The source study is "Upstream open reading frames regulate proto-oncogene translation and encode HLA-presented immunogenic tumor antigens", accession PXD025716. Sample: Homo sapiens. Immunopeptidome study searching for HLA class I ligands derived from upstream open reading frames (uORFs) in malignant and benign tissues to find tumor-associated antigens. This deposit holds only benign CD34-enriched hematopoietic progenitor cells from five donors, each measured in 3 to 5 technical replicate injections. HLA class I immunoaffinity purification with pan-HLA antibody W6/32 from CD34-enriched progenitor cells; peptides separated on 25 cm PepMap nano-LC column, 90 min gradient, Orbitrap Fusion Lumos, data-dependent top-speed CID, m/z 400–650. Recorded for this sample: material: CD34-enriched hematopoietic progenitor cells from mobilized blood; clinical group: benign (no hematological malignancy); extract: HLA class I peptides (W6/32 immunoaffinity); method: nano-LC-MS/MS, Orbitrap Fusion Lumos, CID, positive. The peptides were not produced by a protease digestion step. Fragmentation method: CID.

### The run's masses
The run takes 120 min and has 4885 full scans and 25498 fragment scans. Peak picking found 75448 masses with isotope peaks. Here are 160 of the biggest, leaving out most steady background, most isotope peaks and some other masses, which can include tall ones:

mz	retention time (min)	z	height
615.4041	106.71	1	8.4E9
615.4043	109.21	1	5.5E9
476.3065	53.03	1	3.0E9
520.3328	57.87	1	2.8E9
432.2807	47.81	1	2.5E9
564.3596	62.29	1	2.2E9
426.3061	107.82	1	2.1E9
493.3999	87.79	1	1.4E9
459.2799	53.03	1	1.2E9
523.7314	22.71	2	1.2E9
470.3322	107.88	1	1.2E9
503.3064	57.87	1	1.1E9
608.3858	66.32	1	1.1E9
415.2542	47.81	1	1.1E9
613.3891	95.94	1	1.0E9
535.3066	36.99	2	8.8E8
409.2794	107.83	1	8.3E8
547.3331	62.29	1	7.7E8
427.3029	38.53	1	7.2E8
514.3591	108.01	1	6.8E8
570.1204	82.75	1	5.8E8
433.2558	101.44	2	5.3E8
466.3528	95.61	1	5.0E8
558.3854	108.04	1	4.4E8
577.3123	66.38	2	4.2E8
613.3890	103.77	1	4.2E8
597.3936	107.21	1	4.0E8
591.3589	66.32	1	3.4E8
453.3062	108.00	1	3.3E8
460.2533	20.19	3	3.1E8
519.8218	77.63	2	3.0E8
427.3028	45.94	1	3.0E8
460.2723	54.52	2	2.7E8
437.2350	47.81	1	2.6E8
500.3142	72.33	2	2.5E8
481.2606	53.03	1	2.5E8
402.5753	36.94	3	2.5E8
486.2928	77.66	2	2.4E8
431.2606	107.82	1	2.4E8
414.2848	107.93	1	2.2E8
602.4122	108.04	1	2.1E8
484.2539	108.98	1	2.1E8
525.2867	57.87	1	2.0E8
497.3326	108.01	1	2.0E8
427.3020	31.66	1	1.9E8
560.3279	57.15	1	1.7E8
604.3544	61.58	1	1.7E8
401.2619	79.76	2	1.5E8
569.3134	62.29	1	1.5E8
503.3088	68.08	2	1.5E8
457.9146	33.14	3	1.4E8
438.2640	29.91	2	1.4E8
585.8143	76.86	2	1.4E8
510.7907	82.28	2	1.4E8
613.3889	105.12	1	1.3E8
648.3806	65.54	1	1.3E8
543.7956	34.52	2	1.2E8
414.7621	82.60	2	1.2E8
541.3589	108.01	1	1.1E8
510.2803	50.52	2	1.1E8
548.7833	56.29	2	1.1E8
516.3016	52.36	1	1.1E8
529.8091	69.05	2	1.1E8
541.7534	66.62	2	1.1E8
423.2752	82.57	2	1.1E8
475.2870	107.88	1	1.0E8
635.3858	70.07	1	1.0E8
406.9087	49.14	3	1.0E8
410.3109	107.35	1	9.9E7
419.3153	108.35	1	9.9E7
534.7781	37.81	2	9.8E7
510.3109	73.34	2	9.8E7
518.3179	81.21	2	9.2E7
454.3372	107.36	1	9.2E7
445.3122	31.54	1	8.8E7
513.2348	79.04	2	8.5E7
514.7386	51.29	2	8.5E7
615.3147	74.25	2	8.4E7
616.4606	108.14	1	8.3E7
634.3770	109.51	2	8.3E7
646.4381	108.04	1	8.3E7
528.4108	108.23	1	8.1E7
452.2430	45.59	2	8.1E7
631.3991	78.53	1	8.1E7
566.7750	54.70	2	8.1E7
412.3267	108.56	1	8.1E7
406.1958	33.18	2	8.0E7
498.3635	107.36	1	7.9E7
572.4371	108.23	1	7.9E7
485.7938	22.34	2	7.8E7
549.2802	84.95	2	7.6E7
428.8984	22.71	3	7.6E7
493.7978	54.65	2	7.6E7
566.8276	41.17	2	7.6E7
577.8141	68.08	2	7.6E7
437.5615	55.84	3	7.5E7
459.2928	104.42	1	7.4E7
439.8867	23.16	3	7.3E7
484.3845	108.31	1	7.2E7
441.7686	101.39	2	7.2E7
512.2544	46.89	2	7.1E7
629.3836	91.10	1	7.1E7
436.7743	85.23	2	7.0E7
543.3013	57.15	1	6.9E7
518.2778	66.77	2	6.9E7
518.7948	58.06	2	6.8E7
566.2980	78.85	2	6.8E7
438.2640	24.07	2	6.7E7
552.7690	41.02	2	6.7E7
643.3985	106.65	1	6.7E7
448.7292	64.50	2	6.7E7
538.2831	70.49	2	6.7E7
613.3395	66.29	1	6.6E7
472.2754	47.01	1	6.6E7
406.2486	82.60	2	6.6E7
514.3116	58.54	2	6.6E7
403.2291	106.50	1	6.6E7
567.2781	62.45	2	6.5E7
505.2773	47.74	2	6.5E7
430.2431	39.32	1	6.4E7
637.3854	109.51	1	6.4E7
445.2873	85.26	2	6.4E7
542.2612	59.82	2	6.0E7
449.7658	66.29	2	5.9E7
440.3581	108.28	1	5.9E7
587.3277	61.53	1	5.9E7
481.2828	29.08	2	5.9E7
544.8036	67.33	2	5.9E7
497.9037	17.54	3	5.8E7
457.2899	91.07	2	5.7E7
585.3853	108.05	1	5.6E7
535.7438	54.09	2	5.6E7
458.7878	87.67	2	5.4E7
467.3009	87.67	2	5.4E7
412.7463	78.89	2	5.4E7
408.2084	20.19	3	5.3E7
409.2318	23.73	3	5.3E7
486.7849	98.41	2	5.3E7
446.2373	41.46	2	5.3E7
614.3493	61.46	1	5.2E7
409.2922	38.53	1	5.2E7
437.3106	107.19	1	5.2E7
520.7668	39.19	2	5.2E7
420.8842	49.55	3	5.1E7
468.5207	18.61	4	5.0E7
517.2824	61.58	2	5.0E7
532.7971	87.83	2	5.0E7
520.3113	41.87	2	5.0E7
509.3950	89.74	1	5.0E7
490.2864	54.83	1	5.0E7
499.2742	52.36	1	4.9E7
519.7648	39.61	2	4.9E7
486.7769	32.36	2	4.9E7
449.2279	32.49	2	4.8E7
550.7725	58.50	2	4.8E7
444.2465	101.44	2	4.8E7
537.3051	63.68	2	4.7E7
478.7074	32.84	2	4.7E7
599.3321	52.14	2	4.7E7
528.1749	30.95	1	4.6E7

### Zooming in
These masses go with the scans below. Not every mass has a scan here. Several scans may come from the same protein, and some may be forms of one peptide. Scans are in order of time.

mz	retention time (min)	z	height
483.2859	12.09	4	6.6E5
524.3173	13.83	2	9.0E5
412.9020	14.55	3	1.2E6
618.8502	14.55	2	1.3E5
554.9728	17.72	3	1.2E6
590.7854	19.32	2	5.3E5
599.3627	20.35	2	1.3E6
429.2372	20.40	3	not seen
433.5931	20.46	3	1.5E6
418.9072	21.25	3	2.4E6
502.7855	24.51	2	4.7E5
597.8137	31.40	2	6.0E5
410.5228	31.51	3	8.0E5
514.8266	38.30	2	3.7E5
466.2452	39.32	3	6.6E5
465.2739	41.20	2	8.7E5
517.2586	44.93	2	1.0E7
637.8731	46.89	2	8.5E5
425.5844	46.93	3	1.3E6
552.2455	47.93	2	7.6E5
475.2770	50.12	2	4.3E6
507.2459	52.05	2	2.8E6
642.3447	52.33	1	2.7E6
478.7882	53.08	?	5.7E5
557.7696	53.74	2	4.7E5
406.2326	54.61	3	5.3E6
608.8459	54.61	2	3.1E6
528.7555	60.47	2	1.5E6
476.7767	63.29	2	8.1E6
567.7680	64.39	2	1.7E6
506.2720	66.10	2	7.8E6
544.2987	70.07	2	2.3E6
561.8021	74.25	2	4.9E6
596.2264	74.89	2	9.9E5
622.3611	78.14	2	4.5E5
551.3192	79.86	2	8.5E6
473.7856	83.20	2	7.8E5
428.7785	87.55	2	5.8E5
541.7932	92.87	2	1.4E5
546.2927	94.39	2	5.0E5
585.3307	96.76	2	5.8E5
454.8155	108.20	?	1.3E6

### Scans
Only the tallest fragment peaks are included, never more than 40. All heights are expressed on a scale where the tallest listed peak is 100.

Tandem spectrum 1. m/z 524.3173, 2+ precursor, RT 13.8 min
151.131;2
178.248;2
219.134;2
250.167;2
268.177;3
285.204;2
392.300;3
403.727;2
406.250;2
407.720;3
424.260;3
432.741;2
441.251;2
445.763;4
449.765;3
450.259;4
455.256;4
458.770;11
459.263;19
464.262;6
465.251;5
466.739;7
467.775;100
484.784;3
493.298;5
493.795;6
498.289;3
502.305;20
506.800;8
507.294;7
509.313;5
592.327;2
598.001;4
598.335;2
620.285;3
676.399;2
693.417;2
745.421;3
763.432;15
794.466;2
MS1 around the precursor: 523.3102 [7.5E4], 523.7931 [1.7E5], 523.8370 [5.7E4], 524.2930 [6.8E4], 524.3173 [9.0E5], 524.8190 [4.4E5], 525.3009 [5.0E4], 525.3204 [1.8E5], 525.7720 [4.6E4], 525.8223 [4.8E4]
Peak assignments:
y2 +SL	219.134
y6	676.399
y7 +S	763.432
b2 +KR	285.204
b8(2+)	458.770
y7-H2O	745.421
b2-NH3	268.177
b7-H2O(2+)	406.250
b8-H2O(2+)	449.765
b8-NH3(2+)	450.259
Best hit: KRSRVTTSL
Chance of being right: 99%
Could also be: none found
Source protein: Serine/threonine-protein kinase VRK3 (VRK3, Q8IV63)

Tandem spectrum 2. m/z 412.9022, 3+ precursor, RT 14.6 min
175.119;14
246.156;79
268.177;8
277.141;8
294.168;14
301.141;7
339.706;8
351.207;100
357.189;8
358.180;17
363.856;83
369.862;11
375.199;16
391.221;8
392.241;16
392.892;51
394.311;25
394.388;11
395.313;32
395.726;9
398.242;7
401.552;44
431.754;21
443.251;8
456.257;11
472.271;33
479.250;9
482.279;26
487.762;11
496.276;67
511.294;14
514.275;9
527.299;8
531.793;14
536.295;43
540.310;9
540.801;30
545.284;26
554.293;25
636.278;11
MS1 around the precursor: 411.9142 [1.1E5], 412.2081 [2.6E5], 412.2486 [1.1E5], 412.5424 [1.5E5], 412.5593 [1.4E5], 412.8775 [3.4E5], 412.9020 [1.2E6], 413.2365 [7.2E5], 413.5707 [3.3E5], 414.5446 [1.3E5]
Peak assignments:
y1 +R	175.119
y2 +A	246.156
y3 +E	375.199
y6(2+) +GLR	351.207
y8(2+) +LE	472.271
b2 +HR	294.168
b4 +LE	536.295
b7(2+) +GLR	431.754
b8(2+) +E	496.276
b9(2+) +A	531.793
y3-H2O	357.189
y4-NH3	514.275
b2-NH3	277.141
b8-NH3(2+)	487.762
RLEG internal	456.257
Best hit: HRLEGLREAR
Chance of being right: 99%
Could also be: none found
Source protein: Cytokine receptor-like factor 3 (CRLF3, Q8IUI8)

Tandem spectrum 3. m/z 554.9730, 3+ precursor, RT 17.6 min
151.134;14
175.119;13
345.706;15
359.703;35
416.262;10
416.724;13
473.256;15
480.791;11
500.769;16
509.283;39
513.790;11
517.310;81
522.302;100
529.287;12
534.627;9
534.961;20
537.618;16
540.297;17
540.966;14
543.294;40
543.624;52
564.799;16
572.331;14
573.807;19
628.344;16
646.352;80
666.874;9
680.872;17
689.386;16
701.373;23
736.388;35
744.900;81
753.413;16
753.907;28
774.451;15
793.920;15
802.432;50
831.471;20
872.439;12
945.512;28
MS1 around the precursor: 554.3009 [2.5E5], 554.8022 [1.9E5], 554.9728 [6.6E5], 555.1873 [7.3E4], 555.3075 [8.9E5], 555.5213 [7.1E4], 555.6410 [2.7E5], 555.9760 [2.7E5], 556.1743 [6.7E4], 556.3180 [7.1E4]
Peak assignments:
y1 +R	175.119
y3 +RW	517.310
y4 +E	646.352
y5 +R	802.432
y11(2+)	753.907
b6	774.451
b8(2+) +SR	509.283
b9(2+) +E	573.807
b11(2+) +RW	744.900
y4-H2O	628.344
y6-NH3	872.439
b8-NH3(2+)	500.769
b9-H2O(2+)	564.799
b11-NH3(2+)	736.388
SRER internal	529.287
Best hit: RRVFTNSRERWR
Chance of being right: 90%
Could also be: RRYLENGKETLQR, probability 5%
More than one peptide fits the precursor and some of the fragments.
Source protein: Protein lyl-1 (LYL1, P12980)

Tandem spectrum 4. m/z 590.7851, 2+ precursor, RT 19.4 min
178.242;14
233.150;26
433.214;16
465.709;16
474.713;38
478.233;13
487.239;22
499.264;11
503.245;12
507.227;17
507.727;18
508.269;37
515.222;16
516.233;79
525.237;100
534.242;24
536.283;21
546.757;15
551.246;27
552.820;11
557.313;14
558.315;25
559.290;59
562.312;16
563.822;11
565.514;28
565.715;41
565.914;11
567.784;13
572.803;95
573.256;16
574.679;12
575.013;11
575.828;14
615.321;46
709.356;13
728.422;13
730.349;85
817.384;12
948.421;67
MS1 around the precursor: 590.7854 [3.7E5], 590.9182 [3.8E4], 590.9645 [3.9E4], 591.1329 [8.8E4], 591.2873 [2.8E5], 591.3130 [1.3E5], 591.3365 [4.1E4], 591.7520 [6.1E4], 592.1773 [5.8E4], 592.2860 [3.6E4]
Peak assignments:
y2 +TL	233.150
b6	615.321
b7 +D	730.349
b8 +S	817.384
b9 +M	948.421
b9(2+)	474.713
b10(2+) +T	525.237
y4-H2O	433.214
b9-H2O(2+)	465.709
b10-H2O(2+)	516.233
Best hit: GRKGTDDSMTL
Chance of being right: 99%
Could also be: none found
Source protein: Histone deacetylase complex subunit SAP18 (SAP18, O00422)

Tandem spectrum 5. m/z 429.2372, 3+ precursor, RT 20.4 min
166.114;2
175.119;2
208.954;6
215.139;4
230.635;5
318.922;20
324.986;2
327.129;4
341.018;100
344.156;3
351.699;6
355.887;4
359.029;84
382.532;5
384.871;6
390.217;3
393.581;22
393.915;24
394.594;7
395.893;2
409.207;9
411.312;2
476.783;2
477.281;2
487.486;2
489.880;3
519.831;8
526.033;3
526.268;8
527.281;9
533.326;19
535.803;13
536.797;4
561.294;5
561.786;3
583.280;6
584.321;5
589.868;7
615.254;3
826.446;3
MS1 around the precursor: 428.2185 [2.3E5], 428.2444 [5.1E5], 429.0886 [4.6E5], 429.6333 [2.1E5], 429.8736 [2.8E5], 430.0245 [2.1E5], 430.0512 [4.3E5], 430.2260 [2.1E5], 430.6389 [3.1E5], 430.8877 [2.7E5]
Peak assignments:
y1 +R	175.119
y2(2+) +R	166.114
y3(2+) +E	230.635
y5(2+) +LE	351.699
y8(2+) +IQE	536.797
b5	584.321
b7 +LE	826.446
Best hit: GRIQELEERR
Chance of being right: 90%
Could also be: none found
Source protein: EP300-interacting inhibitor of differentiation 2 (EID2, Q8N6I1)

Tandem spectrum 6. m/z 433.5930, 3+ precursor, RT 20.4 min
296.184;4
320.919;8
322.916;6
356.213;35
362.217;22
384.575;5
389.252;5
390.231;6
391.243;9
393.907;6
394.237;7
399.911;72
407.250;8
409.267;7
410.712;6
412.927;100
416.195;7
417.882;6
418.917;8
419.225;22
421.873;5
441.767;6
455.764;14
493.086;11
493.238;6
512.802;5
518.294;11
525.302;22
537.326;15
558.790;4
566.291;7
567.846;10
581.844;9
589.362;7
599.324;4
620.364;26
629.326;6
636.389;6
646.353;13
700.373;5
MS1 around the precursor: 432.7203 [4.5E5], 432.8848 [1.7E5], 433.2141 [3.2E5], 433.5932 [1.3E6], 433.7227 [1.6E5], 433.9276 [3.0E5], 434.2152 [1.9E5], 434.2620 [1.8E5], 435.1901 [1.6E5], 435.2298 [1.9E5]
Peak assignments:
y3 +RLT	389.252
y4 +E	518.294
y5 +Q	646.353
b6(2+)	391.243
b7(2+) +E	455.764
y5-NH3	629.326
b2-NH3	296.184
b3-NH3	409.267
b4-NH3	537.326
b5-NH3	636.389
b8-NH3(2+)	525.302
b9-NH3(2+)	581.844
Best hit: RRLQVQERLT
Chance of being right: 90%
Could also be: none found
Source protein: GTP cyclohydrolase 1 (GCH1, P30793)

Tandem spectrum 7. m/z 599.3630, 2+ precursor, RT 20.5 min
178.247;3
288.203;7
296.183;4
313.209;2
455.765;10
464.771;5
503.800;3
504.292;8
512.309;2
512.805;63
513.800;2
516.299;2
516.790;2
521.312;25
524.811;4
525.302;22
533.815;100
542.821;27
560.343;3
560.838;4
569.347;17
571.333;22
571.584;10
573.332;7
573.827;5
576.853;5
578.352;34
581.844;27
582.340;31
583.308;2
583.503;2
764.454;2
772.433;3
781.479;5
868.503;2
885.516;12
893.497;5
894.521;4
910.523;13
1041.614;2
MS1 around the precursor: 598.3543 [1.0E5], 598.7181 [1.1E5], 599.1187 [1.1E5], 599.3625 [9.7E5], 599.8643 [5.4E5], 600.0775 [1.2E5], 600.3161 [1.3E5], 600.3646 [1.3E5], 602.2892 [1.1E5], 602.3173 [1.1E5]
Peak assignments:
y2 +RL	288.203
y6	772.433
y7 +L	885.516
y8 +R	1041.614
y8(2+)	521.312
b2 +RR	313.209
b6	781.479
b7 +E	910.523
b7(2+)	455.765
b8(2+) +R	533.815
y8-H2O(2+)	512.309
b2-NH3	296.183
b6-NH3	764.454
b7-NH3	893.497
b8-H2O(2+)	524.811
b8-NH3(2+)	525.302
Best hit: RRLQVQERL
Chance of being right: 99%
Could also be: none found
Source protein: GTP cyclohydrolase 1 (GCH1, P30793)

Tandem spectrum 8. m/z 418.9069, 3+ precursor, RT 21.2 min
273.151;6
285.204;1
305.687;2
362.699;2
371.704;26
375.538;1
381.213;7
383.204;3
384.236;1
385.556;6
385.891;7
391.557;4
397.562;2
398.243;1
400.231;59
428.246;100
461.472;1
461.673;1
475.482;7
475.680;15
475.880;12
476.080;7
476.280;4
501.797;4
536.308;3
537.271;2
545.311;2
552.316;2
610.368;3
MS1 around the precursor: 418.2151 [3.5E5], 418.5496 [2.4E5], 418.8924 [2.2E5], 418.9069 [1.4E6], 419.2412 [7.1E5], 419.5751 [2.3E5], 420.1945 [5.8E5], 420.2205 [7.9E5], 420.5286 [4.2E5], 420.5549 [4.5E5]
Peak assignments:
y6(2+)	371.704
y7(2+) +L	428.246
b2 +KR	285.204
b3 +D	400.231
b5 +LP	610.368
b5(2+)	305.687
b3-NH3	383.204
Best hit: KRDLPNGRWL
Chance of being right: 90%
Could also be: none found
Source protein: Titin (TTN, Q8WZ42)

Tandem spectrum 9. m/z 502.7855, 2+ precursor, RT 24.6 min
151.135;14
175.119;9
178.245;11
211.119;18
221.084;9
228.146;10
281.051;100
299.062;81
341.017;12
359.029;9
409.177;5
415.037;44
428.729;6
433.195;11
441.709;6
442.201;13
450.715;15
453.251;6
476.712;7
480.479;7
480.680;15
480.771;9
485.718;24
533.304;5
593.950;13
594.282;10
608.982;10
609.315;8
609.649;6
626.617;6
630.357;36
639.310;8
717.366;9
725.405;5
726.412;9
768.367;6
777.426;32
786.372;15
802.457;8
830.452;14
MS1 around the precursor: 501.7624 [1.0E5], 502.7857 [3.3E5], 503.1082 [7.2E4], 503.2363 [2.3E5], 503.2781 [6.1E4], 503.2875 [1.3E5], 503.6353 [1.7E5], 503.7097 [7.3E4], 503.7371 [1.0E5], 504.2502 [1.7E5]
Peak assignments:
y1 +R	175.119
y5	533.304
y6 +P	630.357
y7 +F	777.426
b2 +AR	228.146
b7	717.366
b8 +L	830.452
b2-NH3	211.119
a8	802.457
Best hit: ARFPSGTLR
Chance of being right: 99%
Could also be: none found
Source protein: Disintegrin and metalloproteinase domain-containing protein 9 (ADAM9, Q13443)

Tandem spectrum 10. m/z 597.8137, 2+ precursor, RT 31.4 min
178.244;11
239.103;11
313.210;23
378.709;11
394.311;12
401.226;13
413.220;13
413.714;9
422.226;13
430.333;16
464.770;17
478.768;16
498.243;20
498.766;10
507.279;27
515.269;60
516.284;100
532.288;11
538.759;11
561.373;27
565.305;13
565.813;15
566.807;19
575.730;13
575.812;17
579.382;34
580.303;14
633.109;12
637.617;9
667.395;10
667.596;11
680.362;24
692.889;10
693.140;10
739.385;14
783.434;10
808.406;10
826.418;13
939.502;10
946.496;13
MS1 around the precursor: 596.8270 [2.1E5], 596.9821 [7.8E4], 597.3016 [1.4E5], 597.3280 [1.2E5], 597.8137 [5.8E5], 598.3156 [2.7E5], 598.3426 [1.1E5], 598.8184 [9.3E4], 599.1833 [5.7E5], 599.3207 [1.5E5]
Peak assignments:
y2 +GY	239.103
y6	680.362
b2 +RR	313.210
b4 +SD	515.269
b6(2+) +LQ	378.709
b7(2+) +S	422.226
b8(2+) +L	478.768
b9(2+) +G	507.279
b4-NH3	498.243
b6-NH3	739.385
b7-NH3	826.418
b7-H2O(2+)	413.220
b7-NH3(2+)	413.714
b8-NH3	939.502
b9-NH3(2+)	498.766
Best hit: RRSDLQSLGY
Chance of being right: 99%
Could also be: none found
Source protein: Serine/threonine-protein kinase VRK3 (VRK3, Q8IV63)

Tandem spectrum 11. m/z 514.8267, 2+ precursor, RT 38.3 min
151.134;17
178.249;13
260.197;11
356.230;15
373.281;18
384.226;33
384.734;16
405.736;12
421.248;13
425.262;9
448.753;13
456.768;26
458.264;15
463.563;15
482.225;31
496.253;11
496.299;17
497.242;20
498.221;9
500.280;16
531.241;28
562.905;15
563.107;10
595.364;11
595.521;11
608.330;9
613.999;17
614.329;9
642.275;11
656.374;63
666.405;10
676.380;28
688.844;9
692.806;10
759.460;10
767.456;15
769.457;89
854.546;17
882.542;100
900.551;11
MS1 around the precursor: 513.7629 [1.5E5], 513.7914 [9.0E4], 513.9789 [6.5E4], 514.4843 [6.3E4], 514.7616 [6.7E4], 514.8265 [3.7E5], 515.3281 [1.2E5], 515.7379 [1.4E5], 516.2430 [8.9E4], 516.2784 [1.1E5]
Peak assignments:
y2 +LK	260.197
y3 +L	373.281
y7	759.460
b6	656.374
b7 +L	769.457
b8 +L	882.542
a8	854.546
Best hit: IRSGLELLK
Chance of being right: 98%
Could also be: none found
Source protein: Sister chromatid cohesion protein PDS5 homolog A (PDS5A, Q29RF7)

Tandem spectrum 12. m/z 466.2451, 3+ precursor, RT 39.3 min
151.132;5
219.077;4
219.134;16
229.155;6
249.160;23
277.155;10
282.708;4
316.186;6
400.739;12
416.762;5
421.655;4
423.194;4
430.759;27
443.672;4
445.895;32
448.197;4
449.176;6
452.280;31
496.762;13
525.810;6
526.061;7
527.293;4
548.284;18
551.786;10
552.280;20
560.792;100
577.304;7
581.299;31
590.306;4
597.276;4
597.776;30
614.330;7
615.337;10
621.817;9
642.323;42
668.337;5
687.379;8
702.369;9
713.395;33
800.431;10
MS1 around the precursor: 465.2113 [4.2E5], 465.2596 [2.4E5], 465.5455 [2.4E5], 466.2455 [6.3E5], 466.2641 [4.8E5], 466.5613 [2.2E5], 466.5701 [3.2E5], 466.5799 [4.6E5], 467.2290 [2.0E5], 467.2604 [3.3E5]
Peak assignments:
y8(2+)	496.762
y9(2+) +Q	560.792
y10(2+) +Y	642.323
b2 +IY	277.155
y9-H2O(2+)	551.786
y9-NH3(2+)	552.280
a2	249.160
Best hit: IYQDRDQFAKL
Chance of being right: 90%
Could also be: none found
Source protein: Flotillin-2 (FLOT2, Q14254)

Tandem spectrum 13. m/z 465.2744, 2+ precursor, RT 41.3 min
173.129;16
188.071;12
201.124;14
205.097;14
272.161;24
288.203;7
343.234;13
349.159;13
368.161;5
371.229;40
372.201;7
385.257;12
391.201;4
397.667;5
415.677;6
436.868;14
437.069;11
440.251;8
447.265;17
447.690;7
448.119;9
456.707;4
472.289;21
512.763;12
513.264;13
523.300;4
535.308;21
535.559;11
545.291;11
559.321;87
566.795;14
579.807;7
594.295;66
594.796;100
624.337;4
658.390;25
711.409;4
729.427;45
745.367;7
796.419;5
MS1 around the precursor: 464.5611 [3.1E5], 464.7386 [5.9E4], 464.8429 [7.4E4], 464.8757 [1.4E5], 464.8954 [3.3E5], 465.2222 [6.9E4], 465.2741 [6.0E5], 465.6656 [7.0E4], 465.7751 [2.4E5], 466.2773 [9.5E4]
Peak assignments:
y2 +RL	288.203
y3 +P	385.257
y4 +S	472.289
y5 +S	559.321
y6 +V	658.390
y7 +A	729.427
b2 +SL	201.124
b3 +A	272.161
b4 +V	371.229
b6 +SS	545.291
y7-H2O	711.409
b5-H2O	440.251
b7-H2O	624.337
a2	173.129
a4	343.234
Best hit: SLAVSSPRL
Chance of being right: 99%
Could also be: none found
Source protein: Acylamino-acid-releasing enzyme (APEH, P13798)

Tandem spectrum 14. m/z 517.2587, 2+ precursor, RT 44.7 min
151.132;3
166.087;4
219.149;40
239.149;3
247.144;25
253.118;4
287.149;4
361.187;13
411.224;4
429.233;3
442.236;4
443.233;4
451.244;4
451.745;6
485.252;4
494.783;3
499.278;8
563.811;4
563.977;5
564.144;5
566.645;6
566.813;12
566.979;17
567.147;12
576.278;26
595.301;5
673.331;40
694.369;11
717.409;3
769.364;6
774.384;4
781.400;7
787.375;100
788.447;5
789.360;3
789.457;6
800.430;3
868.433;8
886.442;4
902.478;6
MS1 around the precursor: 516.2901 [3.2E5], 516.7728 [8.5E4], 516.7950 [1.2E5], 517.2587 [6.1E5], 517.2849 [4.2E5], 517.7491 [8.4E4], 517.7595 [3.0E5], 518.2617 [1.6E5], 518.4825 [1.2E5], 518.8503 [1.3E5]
Peak assignments:
y1 +F	166.087
y2 +S	253.118
y5 +HVS	576.278
y6 +P	673.331
y7 +N	787.375
y8 +V	886.442
b2 +FV	247.144
b3 +N	361.187
b5 +PH	595.301
b6 +V	694.369
b7 +S	781.400
b8 +S	868.433
y7-H2O	769.364
a2	219.149
Best hit: FVNPHVSSF
Chance of being right: 99%
Could also be: none found
Source protein: Serine/threonine-protein kinase VRK3 (VRK3, Q8IV63)

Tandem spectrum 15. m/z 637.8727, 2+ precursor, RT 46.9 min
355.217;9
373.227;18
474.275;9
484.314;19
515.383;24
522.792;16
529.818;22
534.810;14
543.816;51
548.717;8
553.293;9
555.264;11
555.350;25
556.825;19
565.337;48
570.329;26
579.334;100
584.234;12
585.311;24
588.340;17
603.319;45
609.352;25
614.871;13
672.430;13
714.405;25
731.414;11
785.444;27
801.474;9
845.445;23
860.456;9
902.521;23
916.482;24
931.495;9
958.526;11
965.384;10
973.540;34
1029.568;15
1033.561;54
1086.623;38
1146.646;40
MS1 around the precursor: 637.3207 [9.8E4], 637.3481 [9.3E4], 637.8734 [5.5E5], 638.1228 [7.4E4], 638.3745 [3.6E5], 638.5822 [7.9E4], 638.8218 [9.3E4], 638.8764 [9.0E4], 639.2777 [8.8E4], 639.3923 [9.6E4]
Peak assignments:
y6	672.430
y7 +E	801.474
y8 +T	902.521
y9 +M	1033.561
y10 +I	1146.646
b3 +KIM	373.227
b4 +T	474.275
b5 +E	603.319
b6 +K	731.414
b7 +E	860.456
b8 +L	973.540
b9 +L	1086.623
b9(2+)	543.816
b10(2+) +A	579.334
b3-H2O	355.217
b5-H2O	585.311
b9-H2O(2+)	534.810
b10-H2O(2+)	570.329
KELL internal	484.314
Best hit: KIMTEKELLAV
Chance of being right: 99%
Could also be: none found
Source protein: Flotillin-2 (FLOT2, Q14254)

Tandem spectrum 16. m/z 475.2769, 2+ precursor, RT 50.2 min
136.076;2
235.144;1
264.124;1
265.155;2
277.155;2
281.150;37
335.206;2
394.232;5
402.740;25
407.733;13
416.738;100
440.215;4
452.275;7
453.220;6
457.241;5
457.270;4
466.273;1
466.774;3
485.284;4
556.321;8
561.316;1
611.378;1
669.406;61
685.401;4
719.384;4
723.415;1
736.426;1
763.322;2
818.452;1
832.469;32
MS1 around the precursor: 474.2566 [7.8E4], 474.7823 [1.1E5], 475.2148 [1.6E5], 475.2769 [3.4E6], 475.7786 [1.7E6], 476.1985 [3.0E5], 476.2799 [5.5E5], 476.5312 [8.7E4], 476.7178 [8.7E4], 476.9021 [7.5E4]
Peak assignments:
y2 +YV	281.150
y3 +L	394.232
y7	736.426
b5	485.284
b6 +A	556.321
b7 +L	669.406
b7(2+)	335.206
b8 +Y	832.469
b8(2+)	416.738
b8-H2O(2+)	407.733
parent-H2O(2+)	466.273
LY internal	277.155
imm. Y	136.076
Best hit: GRTGLALYV
Chance of being right: 85%
Could also be: none found
Source protein: Protein-S-isoprenylcysteine O-methyltransferase (ICMT, O60725)

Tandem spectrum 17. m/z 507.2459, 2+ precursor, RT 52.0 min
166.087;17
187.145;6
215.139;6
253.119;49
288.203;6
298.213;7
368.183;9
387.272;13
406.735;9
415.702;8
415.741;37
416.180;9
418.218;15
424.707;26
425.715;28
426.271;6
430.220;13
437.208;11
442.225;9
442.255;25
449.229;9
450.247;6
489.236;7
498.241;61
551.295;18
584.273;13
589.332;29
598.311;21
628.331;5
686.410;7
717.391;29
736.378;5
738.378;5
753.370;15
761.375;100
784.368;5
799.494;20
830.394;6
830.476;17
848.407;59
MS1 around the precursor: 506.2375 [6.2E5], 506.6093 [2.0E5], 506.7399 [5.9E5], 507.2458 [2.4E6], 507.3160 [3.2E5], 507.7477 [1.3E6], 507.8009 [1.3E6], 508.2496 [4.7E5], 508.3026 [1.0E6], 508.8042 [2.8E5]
Peak assignments:
y1 +F	166.087
y2 +S	253.119
y3 +Y	416.180
y5 +PA	584.273
b3 +RWS	430.220
b5 +PA	598.311
b6 +Y	761.375
b7 +S	848.407
b7(2+)	424.707
b7-H2O	830.394
b7-H2O(2+)	415.702
parent-H2O(2+)	498.241
Best hit: RWSPAYSF
Chance of being right: 99%
Could also be: none found
Source protein: Diacylglycerol lipase-beta (DAGLB, Q8NCG7)
Looks chimeric with: ALLQSDVRL/2 at m/z 507.80, with y2 288.203, b3 298.213, y3 387.272, b4 426.271, y5 589.332, b6 628.331, y6 717.391, y7 830.476

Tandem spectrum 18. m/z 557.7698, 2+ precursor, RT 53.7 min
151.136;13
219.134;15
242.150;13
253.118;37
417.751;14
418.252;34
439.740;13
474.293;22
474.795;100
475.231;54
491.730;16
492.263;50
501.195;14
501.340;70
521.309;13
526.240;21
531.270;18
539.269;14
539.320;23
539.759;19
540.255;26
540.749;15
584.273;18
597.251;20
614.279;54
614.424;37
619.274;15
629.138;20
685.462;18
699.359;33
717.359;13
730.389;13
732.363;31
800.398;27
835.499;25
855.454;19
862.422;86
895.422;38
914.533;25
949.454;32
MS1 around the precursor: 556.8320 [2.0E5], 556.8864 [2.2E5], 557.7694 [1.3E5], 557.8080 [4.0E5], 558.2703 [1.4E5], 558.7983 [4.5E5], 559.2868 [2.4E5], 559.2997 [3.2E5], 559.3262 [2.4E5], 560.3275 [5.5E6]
Against scan 17, the neutral mass is about 101.05 Da heavier. The peaks in common include that scan's y2 and y5. Moved by the same mass, divided by the ion's charge: that scan's b3 to 531.270 (b4 here), b5 to 699.359 (b6 here), b6 to 862.422 (b7 here), b7 to 949.454 (b8 here), b7(2+) to 475.231 (b8(2+) here).
Peak assignments:
y2 +SF	253.118
y5 +PAY	584.273
b4	531.270
b6 +PA	699.359
b7 +Y	862.422
b8 +S	949.454
b8(2+)	475.231
Best hit: TRWSPAYSF
Chance of being right: 99%
Could also be: none found
Source protein: Diacylglycerol lipase-beta (DAGLB, Q8NCG7)

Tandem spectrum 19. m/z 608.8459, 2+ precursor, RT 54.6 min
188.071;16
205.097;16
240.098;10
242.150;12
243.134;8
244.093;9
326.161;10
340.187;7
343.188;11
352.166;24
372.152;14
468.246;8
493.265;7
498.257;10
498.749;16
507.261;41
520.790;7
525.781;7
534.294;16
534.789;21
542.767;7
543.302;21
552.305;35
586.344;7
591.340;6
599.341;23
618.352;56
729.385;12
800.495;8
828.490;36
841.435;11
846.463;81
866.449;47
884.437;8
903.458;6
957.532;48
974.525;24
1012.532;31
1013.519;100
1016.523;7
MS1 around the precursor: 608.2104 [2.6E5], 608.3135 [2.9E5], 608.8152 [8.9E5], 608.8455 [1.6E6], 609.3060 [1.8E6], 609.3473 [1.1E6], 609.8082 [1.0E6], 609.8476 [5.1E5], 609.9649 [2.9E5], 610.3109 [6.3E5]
Peak assignments:
y5	599.341
b2 +WR	343.188
b4 +FK	618.352
b6 +PI	828.490
b7 +E	957.532
b8(2+) +Q	543.302
y2-H2O	242.150
y2-NH3	243.134
b2-NH3	326.161
b8-H2O(2+)	534.294
b8-NH3(2+)	534.789
a6	800.495
PIE internal	340.187
PIEQ internal	468.246
Best hit: WRFKPIEQL
Chance of being right: 99%
Could also be: none found
Source protein: Anaphase-promoting complex subunit 16 (ANAPC16, Q96DE5)
Looks chimeric with: NEQPRQLFW/2 at m/z 609.31, with y1 205.097, b2 244.093, y2 352.166, b3 372.152, y6 846.463, b7 866.449, y7 974.525, b8 1013.519

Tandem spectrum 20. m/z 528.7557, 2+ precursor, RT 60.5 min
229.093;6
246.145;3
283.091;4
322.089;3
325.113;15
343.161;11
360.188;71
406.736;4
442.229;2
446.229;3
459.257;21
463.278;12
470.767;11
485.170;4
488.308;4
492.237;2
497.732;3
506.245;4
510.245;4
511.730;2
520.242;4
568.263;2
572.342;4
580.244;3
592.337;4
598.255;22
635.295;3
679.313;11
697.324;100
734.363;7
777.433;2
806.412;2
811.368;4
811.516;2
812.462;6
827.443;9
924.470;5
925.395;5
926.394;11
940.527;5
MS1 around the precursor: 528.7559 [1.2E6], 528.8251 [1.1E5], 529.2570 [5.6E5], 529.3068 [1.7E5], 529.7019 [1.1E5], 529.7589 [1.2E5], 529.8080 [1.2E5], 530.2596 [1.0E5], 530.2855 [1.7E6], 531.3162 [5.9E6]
Peak assignments:
y2 +NL	246.145
y3 +N	360.188
y4 +V	459.257
y5 +I	572.342
y7 +SM(+15.99)	806.412
b4	485.170
b5 +I	598.255
b6 +V	697.324
b7 +N	811.368
y3-NH3	343.161
y4-NH3	442.229
b5-H2O	580.244
b6-H2O	679.313
parent-NH3(2+)	520.242
NN internal	229.093
Best hit: SYSM(+15.99)IVNNL
Chance of being right: 99%
Could also be: none found
Source protein: Calcyclin-binding protein (CACYBP, Q9HB71)

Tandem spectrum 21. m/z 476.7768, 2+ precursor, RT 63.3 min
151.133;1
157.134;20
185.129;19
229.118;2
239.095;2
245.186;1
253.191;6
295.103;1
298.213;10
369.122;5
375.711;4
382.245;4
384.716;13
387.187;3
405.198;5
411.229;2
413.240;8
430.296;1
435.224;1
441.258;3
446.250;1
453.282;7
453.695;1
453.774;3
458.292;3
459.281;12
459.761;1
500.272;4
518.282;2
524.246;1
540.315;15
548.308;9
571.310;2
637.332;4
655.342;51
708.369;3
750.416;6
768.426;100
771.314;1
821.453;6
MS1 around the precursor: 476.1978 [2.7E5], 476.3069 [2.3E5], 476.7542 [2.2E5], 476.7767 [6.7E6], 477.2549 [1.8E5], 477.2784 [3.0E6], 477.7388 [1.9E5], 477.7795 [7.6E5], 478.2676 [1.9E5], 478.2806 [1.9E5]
Peak assignments:
y2 +LL	245.186
y3 +H	382.245
y4 +A	453.282
y5 +S	540.315
y6 +D	655.342
y7 +L	768.426
y7(2+)	384.716
y8(2+) +L	441.258
b2 +AL	185.129
b3 +L	298.213
b4 +D	413.240
b5 +S	500.272
b6 +A	571.310
b7 +H	708.369
b8 +L	821.453
b8(2+)	411.229
y6-H2O	637.332
y7-H2O	750.416
y7-H2O(2+)	375.711
a2	157.134
LD internal	229.118
LDSA internal	387.187
Best hit: ALLDSAHLL
Chance of being right: 99%
Could also be: none found
Source protein: AP-3 complex subunit delta-1 (AP3D1, O14617)

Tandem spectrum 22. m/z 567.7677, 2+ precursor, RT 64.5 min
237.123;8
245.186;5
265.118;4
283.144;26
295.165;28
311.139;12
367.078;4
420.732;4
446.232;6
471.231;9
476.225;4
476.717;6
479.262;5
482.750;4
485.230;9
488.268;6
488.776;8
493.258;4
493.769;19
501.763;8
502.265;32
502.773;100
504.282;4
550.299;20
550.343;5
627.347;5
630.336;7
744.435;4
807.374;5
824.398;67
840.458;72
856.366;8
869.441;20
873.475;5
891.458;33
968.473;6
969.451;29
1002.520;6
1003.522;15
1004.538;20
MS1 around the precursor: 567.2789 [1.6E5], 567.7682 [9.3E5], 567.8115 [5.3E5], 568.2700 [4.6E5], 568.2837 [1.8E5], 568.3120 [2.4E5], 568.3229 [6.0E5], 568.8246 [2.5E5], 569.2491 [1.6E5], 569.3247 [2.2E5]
Peak assignments:
y7	824.398
b2 +FY	311.139
b7	856.366
b8 +L	969.451
b8(2+)	485.230
y7-NH3	807.374
b8-H2O(2+)	476.225
b8-NH3(2+)	476.717
a2	283.144
Best hit: FYGDKMNLF
Chance of being right: 90%
Could also be: none found
Source protein: Serine/threonine-protein kinase Nek6 (NEK6, Q9HC98)

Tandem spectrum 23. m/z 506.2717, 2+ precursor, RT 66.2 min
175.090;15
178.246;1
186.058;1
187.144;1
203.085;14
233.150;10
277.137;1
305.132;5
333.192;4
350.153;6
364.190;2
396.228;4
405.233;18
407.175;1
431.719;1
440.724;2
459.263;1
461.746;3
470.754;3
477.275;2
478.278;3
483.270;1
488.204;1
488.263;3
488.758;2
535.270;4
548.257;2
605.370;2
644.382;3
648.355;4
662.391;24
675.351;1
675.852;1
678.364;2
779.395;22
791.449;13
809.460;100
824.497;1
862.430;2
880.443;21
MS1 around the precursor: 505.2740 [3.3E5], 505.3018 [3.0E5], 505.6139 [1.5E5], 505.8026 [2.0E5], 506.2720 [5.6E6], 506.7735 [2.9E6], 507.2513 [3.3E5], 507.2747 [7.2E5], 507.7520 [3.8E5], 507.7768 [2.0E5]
Peak assignments:
y2 +TI	233.150
y3 +M	364.190
y4 +L	477.275
y5 +K	605.370
y6 +G	662.391
y7 +F	809.460
y7(2+)	405.233
y8(2+) +M	470.754
b2 +AM	203.085
b3 +F	350.153
b4 +G	407.175
b5 +K	535.270
b6 +L	648.355
b7 +M	779.395
b8 +T	880.443
b8(2+)	440.724
y4-H2O	459.263
y6-H2O	644.382
y7-H2O	791.449
y7-H2O(2+)	396.228
y8-H2O(2+)	461.746
b8-H2O	862.430
b8-H2O(2+)	431.719
a2	175.090
FGK internal	333.192
Best hit: AMFGKLMTI
Chance of being right: 99%
Could also be: none found
Source protein: Sister chromatid cohesion protein PDS5 homolog A (PDS5A, Q29RF7)

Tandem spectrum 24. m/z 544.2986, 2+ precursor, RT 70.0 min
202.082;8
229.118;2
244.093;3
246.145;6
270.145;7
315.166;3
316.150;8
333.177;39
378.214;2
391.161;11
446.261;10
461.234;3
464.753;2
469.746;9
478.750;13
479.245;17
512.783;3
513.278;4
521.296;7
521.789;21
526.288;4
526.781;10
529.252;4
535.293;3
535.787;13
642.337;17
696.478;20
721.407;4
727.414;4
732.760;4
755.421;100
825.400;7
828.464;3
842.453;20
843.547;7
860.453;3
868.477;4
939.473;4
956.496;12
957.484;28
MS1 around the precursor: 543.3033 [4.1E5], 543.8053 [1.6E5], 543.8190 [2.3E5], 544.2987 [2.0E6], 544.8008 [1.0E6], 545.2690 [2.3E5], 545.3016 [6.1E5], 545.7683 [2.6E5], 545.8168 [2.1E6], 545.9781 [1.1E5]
Peak assignments:
y2 +NL	246.145
y3 +S	333.177
y4 +I	446.261
y7 +WDL	860.453
b4	529.252
b5 +L	642.337
b6 +I	755.421
b6(2+)	378.214
b7 +S	842.453
b8 +N	956.496
b8(2+)	478.750
y2-NH3	229.118
y3-H2O	315.166
y3-NH3	316.150
b8-NH3	939.473
b8-H2O(2+)	469.746
parent-H2O(2+)	535.293
parent-NH3(2+)	535.787
SN internal	202.082
Best hit: ARWDLISNL
Chance of being right: 99%
Could also be: none found
Source protein: Membrane-bound glycerophospholipid O-acyltransferase 2 (MBOAT2, Q6ZWT7)

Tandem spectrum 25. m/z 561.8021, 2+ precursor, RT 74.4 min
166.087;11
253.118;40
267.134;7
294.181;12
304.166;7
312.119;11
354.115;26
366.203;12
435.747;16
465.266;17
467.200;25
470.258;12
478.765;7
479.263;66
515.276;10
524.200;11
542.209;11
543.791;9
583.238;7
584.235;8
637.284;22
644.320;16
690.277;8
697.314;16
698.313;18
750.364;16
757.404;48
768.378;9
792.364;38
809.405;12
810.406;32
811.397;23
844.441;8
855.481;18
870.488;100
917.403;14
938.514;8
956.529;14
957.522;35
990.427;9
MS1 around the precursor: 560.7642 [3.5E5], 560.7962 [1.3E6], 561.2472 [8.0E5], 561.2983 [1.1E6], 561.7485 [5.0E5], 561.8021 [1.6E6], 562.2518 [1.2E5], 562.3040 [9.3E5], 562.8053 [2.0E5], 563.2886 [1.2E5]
Peak assignments:
y1 +F	166.087
y2 +S	253.118
y3 +L	366.203
b5	515.276
b6 +E	644.320
b7 +I	757.404
b8 +L	870.488
b8(2+)	435.747
b9 +S	957.522
b9(2+)	479.263
b9-H2O(2+)	470.258
Best hit: GRMGIEILSF
Chance of being right: 99%
Could also be: none found
Source protein: Flotillin-2 (FLOT2, Q14254)

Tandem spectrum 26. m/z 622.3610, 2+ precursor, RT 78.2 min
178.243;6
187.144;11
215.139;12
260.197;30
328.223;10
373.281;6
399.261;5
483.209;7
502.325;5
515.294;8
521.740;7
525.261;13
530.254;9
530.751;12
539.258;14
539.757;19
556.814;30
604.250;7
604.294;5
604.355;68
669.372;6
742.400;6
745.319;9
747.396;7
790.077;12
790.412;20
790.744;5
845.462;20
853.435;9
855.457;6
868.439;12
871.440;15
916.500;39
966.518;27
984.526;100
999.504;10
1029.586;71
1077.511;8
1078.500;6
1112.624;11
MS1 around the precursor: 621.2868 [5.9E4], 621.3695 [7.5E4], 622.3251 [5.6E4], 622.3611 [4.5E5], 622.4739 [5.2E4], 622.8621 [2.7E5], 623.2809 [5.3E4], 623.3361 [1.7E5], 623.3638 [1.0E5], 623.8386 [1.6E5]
Peak assignments:
y2 +KL	260.197
y3 +I	373.281
y4 +E	502.325
y7 +DDL	845.462
y8 +A	916.500
y9 +L	1029.586
y9(2+)	515.294
b2 +TL	215.139
b3 +L	328.223
b4 +A	399.261
b7 +DDL	742.400
b8 +E	871.440
b9 +I	984.526
b10 +K	1112.624
b10(2+)	556.814
b8-H2O	853.435
b9-H2O	966.518
a2	187.144
Best hit: TLLADDLEIKL
Chance of being right: 99%
Could also be: none found
Source protein: Protein EVI2B (EVI2B, P34910)

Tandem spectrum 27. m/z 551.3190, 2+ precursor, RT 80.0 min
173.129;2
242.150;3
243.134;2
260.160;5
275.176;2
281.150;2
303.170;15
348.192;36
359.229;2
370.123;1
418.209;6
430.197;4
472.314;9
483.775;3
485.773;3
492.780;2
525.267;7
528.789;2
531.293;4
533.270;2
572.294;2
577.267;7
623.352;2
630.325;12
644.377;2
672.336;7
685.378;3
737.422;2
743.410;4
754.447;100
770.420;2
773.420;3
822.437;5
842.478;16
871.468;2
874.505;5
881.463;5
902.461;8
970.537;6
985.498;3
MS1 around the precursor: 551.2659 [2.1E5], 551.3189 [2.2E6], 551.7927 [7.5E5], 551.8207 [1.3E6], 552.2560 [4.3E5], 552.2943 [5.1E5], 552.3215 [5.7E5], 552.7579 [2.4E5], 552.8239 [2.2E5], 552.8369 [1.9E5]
Peak assignments:
y2 +QL	260.160
y3 +V	359.229
y4 +L	472.314
y7 +PGQ	754.447
b3 +ALY	348.192
b6 +PGQ	630.325
b7 +L	743.410
b8 +V	842.478
b9 +Q	970.537
y2-H2O	242.150
y2-NH3	243.134
y7-NH3	737.422
PGQLVQ internal	623.352
Best hit: ALYPGQLVQL
Chance of being right: 99%
Could also be: none found
Source protein: Rho GTPase-activating protein 9 (ARHGAP9, Q9BRR9)
Looks chimeric with: GQPEIFYTF/2 at m/z 551.27, with y3 430.197, b5 525.267, y4 577.267, b6 672.336

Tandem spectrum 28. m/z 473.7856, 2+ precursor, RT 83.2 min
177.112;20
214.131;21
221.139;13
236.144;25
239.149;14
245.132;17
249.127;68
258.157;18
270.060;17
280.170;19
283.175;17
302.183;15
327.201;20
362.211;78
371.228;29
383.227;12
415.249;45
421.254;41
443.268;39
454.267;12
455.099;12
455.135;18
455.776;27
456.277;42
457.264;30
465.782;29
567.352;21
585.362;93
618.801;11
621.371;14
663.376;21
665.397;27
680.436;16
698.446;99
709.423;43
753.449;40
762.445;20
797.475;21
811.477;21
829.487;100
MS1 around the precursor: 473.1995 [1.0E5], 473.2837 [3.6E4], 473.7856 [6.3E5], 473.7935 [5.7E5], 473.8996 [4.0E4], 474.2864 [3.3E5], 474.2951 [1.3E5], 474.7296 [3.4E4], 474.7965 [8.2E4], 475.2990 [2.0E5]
Peak assignments:
y2 +MV	249.127
y3 +I	362.211
y6 +STI	663.376
y7 +V	762.445
b4	371.228
b6 +TI	585.362
b7 +I	698.446
b8 +M	829.487
b5-H2O	454.267
b6-H2O	567.352
b7-H2O	680.436
b8-H2O	811.477
IM internal	245.132
Best hit: ALVSTIIMV
Chance of being right: 99%
Could also be: none found
Source protein: Protein orai-2 (ORAI2, Q96SN7)

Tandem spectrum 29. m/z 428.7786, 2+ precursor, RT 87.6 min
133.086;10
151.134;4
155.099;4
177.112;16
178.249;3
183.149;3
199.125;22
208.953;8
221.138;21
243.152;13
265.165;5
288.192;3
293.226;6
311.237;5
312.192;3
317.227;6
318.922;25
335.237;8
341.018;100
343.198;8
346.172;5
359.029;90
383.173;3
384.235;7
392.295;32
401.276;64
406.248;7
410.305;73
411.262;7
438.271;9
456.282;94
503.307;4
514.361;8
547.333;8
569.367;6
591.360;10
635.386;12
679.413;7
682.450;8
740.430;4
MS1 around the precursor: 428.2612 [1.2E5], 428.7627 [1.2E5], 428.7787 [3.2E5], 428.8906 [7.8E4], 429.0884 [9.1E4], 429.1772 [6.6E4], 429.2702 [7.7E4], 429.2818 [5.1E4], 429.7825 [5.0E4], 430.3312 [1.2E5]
Peak assignments:
y3 +IGV	288.192
y4 +L	401.276
y5 +I	514.361
b4	343.198
b5 +I	456.282
b6 +L	569.367
b7 +I	682.450
b5-H2O	438.271
Best hit: SIAAILIGV
Chance of being right: 80%
Could also be: VVGSILLVG, probability 5%; LASALLLGV, probability 5%
More than one peptide fits the precursor and some of the fragments.
Source protein: Protein EVI2B (EVI2B, P34910), if the peptide is right

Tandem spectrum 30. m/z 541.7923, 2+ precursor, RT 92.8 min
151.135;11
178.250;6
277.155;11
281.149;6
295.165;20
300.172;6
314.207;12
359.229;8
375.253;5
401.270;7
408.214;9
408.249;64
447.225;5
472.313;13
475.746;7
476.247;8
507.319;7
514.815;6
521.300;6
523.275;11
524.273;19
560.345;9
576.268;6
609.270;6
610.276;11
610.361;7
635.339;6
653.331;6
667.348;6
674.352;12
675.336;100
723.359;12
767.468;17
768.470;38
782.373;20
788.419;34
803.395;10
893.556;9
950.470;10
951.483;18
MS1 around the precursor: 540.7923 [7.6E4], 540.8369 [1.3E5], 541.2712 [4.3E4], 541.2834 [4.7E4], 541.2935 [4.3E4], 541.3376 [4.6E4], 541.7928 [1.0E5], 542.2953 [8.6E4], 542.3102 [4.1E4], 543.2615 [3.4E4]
Peak assignments:
y2 +YL	295.165
y3 +I	408.249
y4 +V	507.319
b5	576.268
b6 +V	675.336
b7 +I	788.419
b8 +Y	951.483
y2-H2O	277.155
Best hit: SYDPLVIYL
Chance of being right: 99%
Could also be: none found
Source protein: Tubulin polyglutamylase TTLL5 (TTLL5, Q6EMB2)

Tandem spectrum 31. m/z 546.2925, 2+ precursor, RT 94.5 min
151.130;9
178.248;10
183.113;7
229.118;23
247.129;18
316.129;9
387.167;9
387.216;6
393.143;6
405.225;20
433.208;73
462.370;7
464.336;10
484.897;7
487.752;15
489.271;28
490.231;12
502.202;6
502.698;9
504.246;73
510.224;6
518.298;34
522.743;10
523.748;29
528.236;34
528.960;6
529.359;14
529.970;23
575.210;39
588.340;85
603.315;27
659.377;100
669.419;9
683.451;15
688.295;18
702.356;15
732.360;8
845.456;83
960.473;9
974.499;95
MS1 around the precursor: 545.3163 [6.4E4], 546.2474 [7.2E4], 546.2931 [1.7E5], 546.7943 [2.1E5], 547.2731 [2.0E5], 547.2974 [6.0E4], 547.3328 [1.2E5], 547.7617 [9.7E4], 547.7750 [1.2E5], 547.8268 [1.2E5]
Peak assignments:
y2 +EV	247.129
y3 +W	433.208
y4 +A	504.246
y5 +V	603.315
y6 +E	732.360
b4	489.271
b5 +V	588.340
b6 +A	659.377
b7 +W	845.456
b8 +E	974.499
y2-H2O	229.118
WE internal	316.129
AWE internal	387.167
Best hit: VLFEVAWEV
Chance of being right: 99%
Could also be: none found
Source protein: Glycogen [starch] synthase, muscle (GYS1, P13807)

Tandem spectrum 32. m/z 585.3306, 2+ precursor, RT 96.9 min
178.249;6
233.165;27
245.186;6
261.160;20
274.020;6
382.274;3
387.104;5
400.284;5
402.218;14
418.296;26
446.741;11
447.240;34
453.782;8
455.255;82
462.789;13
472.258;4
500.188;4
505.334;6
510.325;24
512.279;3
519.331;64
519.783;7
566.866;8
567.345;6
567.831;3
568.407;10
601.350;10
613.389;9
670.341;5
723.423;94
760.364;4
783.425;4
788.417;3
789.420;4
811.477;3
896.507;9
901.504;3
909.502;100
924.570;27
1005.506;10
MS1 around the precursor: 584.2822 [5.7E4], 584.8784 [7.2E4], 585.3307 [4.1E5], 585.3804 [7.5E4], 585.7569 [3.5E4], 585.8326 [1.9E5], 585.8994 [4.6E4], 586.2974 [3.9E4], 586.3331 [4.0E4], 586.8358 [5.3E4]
Peak assignments:
y6	723.423
y7 +W	909.502
y7(2+)	455.255
b2 +FI	261.160
b3 +W	447.240
b6 +PML	788.417
b7 +I	901.504
b8(2+) +H	519.783
a2	233.165
Best hit: FIWPMLIHI
Chance of being right: 99%
Could also be: none found
Source protein: ATP-dependent RNA helicase DDX42 (DDX42, Q86XP3)

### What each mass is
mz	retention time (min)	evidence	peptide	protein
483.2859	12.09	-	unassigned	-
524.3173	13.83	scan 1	KRSRVTTSL	VRK3
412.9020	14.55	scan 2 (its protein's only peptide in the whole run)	HRLEGLREAR	CRLF3 (rests on one peptide)
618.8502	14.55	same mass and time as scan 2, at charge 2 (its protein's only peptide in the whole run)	HRLEGLREAR	CRLF3 (rests on one peptide)
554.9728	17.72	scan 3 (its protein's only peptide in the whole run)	RRVFTNSRERWR	LYL1 (rests on one peptide)
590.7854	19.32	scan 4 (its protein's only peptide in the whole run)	GRKGTDDSMTL	SAP18 (rests on one peptide)
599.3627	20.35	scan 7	RRLQVQERL	GCH1
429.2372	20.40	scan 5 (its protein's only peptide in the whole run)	GRIQELEERR	EID2 (rests on one peptide)
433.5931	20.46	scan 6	RRLQVQERLT	GCH1
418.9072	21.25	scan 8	KRDLPNGRWL	TTN
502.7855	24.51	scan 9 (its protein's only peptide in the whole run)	ARFPSGTLR	ADAM9 (rests on one peptide)
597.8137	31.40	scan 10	RRSDLQSLGY	VRK3
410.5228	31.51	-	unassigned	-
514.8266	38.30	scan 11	IRSGLELLK	PDS5A
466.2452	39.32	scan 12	IYQDRDQFAKL	FLOT2
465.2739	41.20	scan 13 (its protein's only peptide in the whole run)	SLAVSSPRL	APEH (rests on one peptide)
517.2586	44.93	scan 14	FVNPHVSSF	VRK3
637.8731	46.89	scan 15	KIMTEKELLAV	FLOT2
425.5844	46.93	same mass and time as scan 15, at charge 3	KIMTEKELLAV	FLOT2
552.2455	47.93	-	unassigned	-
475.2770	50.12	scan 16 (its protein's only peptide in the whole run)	GRTGLALYV	ICMT (rests on one peptide)
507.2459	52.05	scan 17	RWSPAYSF	DAGLB
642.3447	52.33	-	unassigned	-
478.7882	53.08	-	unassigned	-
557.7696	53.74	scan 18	TRWSPAYSF	DAGLB
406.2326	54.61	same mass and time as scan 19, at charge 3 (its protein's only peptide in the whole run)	WRFKPIEQL	ANAPC16 (rests on one peptide)
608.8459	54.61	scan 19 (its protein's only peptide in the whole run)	WRFKPIEQL	ANAPC16 (rests on one peptide)
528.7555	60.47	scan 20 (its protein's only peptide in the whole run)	SYSM(+15.99)IVNNL	CACYBP (rests on one peptide)
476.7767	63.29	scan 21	ALLDSAHLL	AP3D1
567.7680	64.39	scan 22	FYGDKMNLF	NEK6
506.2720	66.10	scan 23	AMFGKLMTI	PDS5A
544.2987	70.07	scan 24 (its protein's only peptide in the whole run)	ARWDLISNL	MBOAT2 (rests on one peptide)
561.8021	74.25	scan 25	GRMGIEILSF	FLOT2
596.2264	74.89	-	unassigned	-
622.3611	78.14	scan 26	TLLADDLEIKL	EVI2B
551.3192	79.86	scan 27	ALYPGQLVQL	ARHGAP9
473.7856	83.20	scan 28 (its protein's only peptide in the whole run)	ALVSTIIMV	ORAI2 (rests on one peptide)
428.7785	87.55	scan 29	SIAAILIGV (uncertain)	EVI2B, if the peptide is right
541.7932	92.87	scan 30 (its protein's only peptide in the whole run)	SYDPLVIYL	TTLL5 (rests on one peptide)
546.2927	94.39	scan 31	VLFEVAWEV	GYS1
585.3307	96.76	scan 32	FIWPMLIHI	DDX42
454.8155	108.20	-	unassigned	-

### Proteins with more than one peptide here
- Scans 1, 10 and 14: 3 peptides of Serine/threonine-protein kinase VRK3 (VRK3, Q8IV63). These scans cover residues 37-45, 141-149 and 369-378 of its 474 residues.
- Scans 6 and 7: 2 peptides of GTP cyclohydrolase 1 (GCH1, P30793). These scans cover residues 177-186 of its 250 residues.
- Scans 11 and 23: 2 peptides of Sister chromatid cohesion protein PDS5 homolog A (PDS5A, Q29RF7). These scans cover residues 534-542 and 656-664 of its 1337 residues.
- Scans 12, 15 and 25: 3 peptides of Flotillin-2 (FLOT2, Q14254). These scans cover residues 76-86, 123-133 and 143-152 of its 428 residues.
- Scans 17 and 18: 2 peptides of Diacylglycerol lipase-beta (DAGLB, Q8NCG7). These scans cover residues 567-575 of its 672 residues.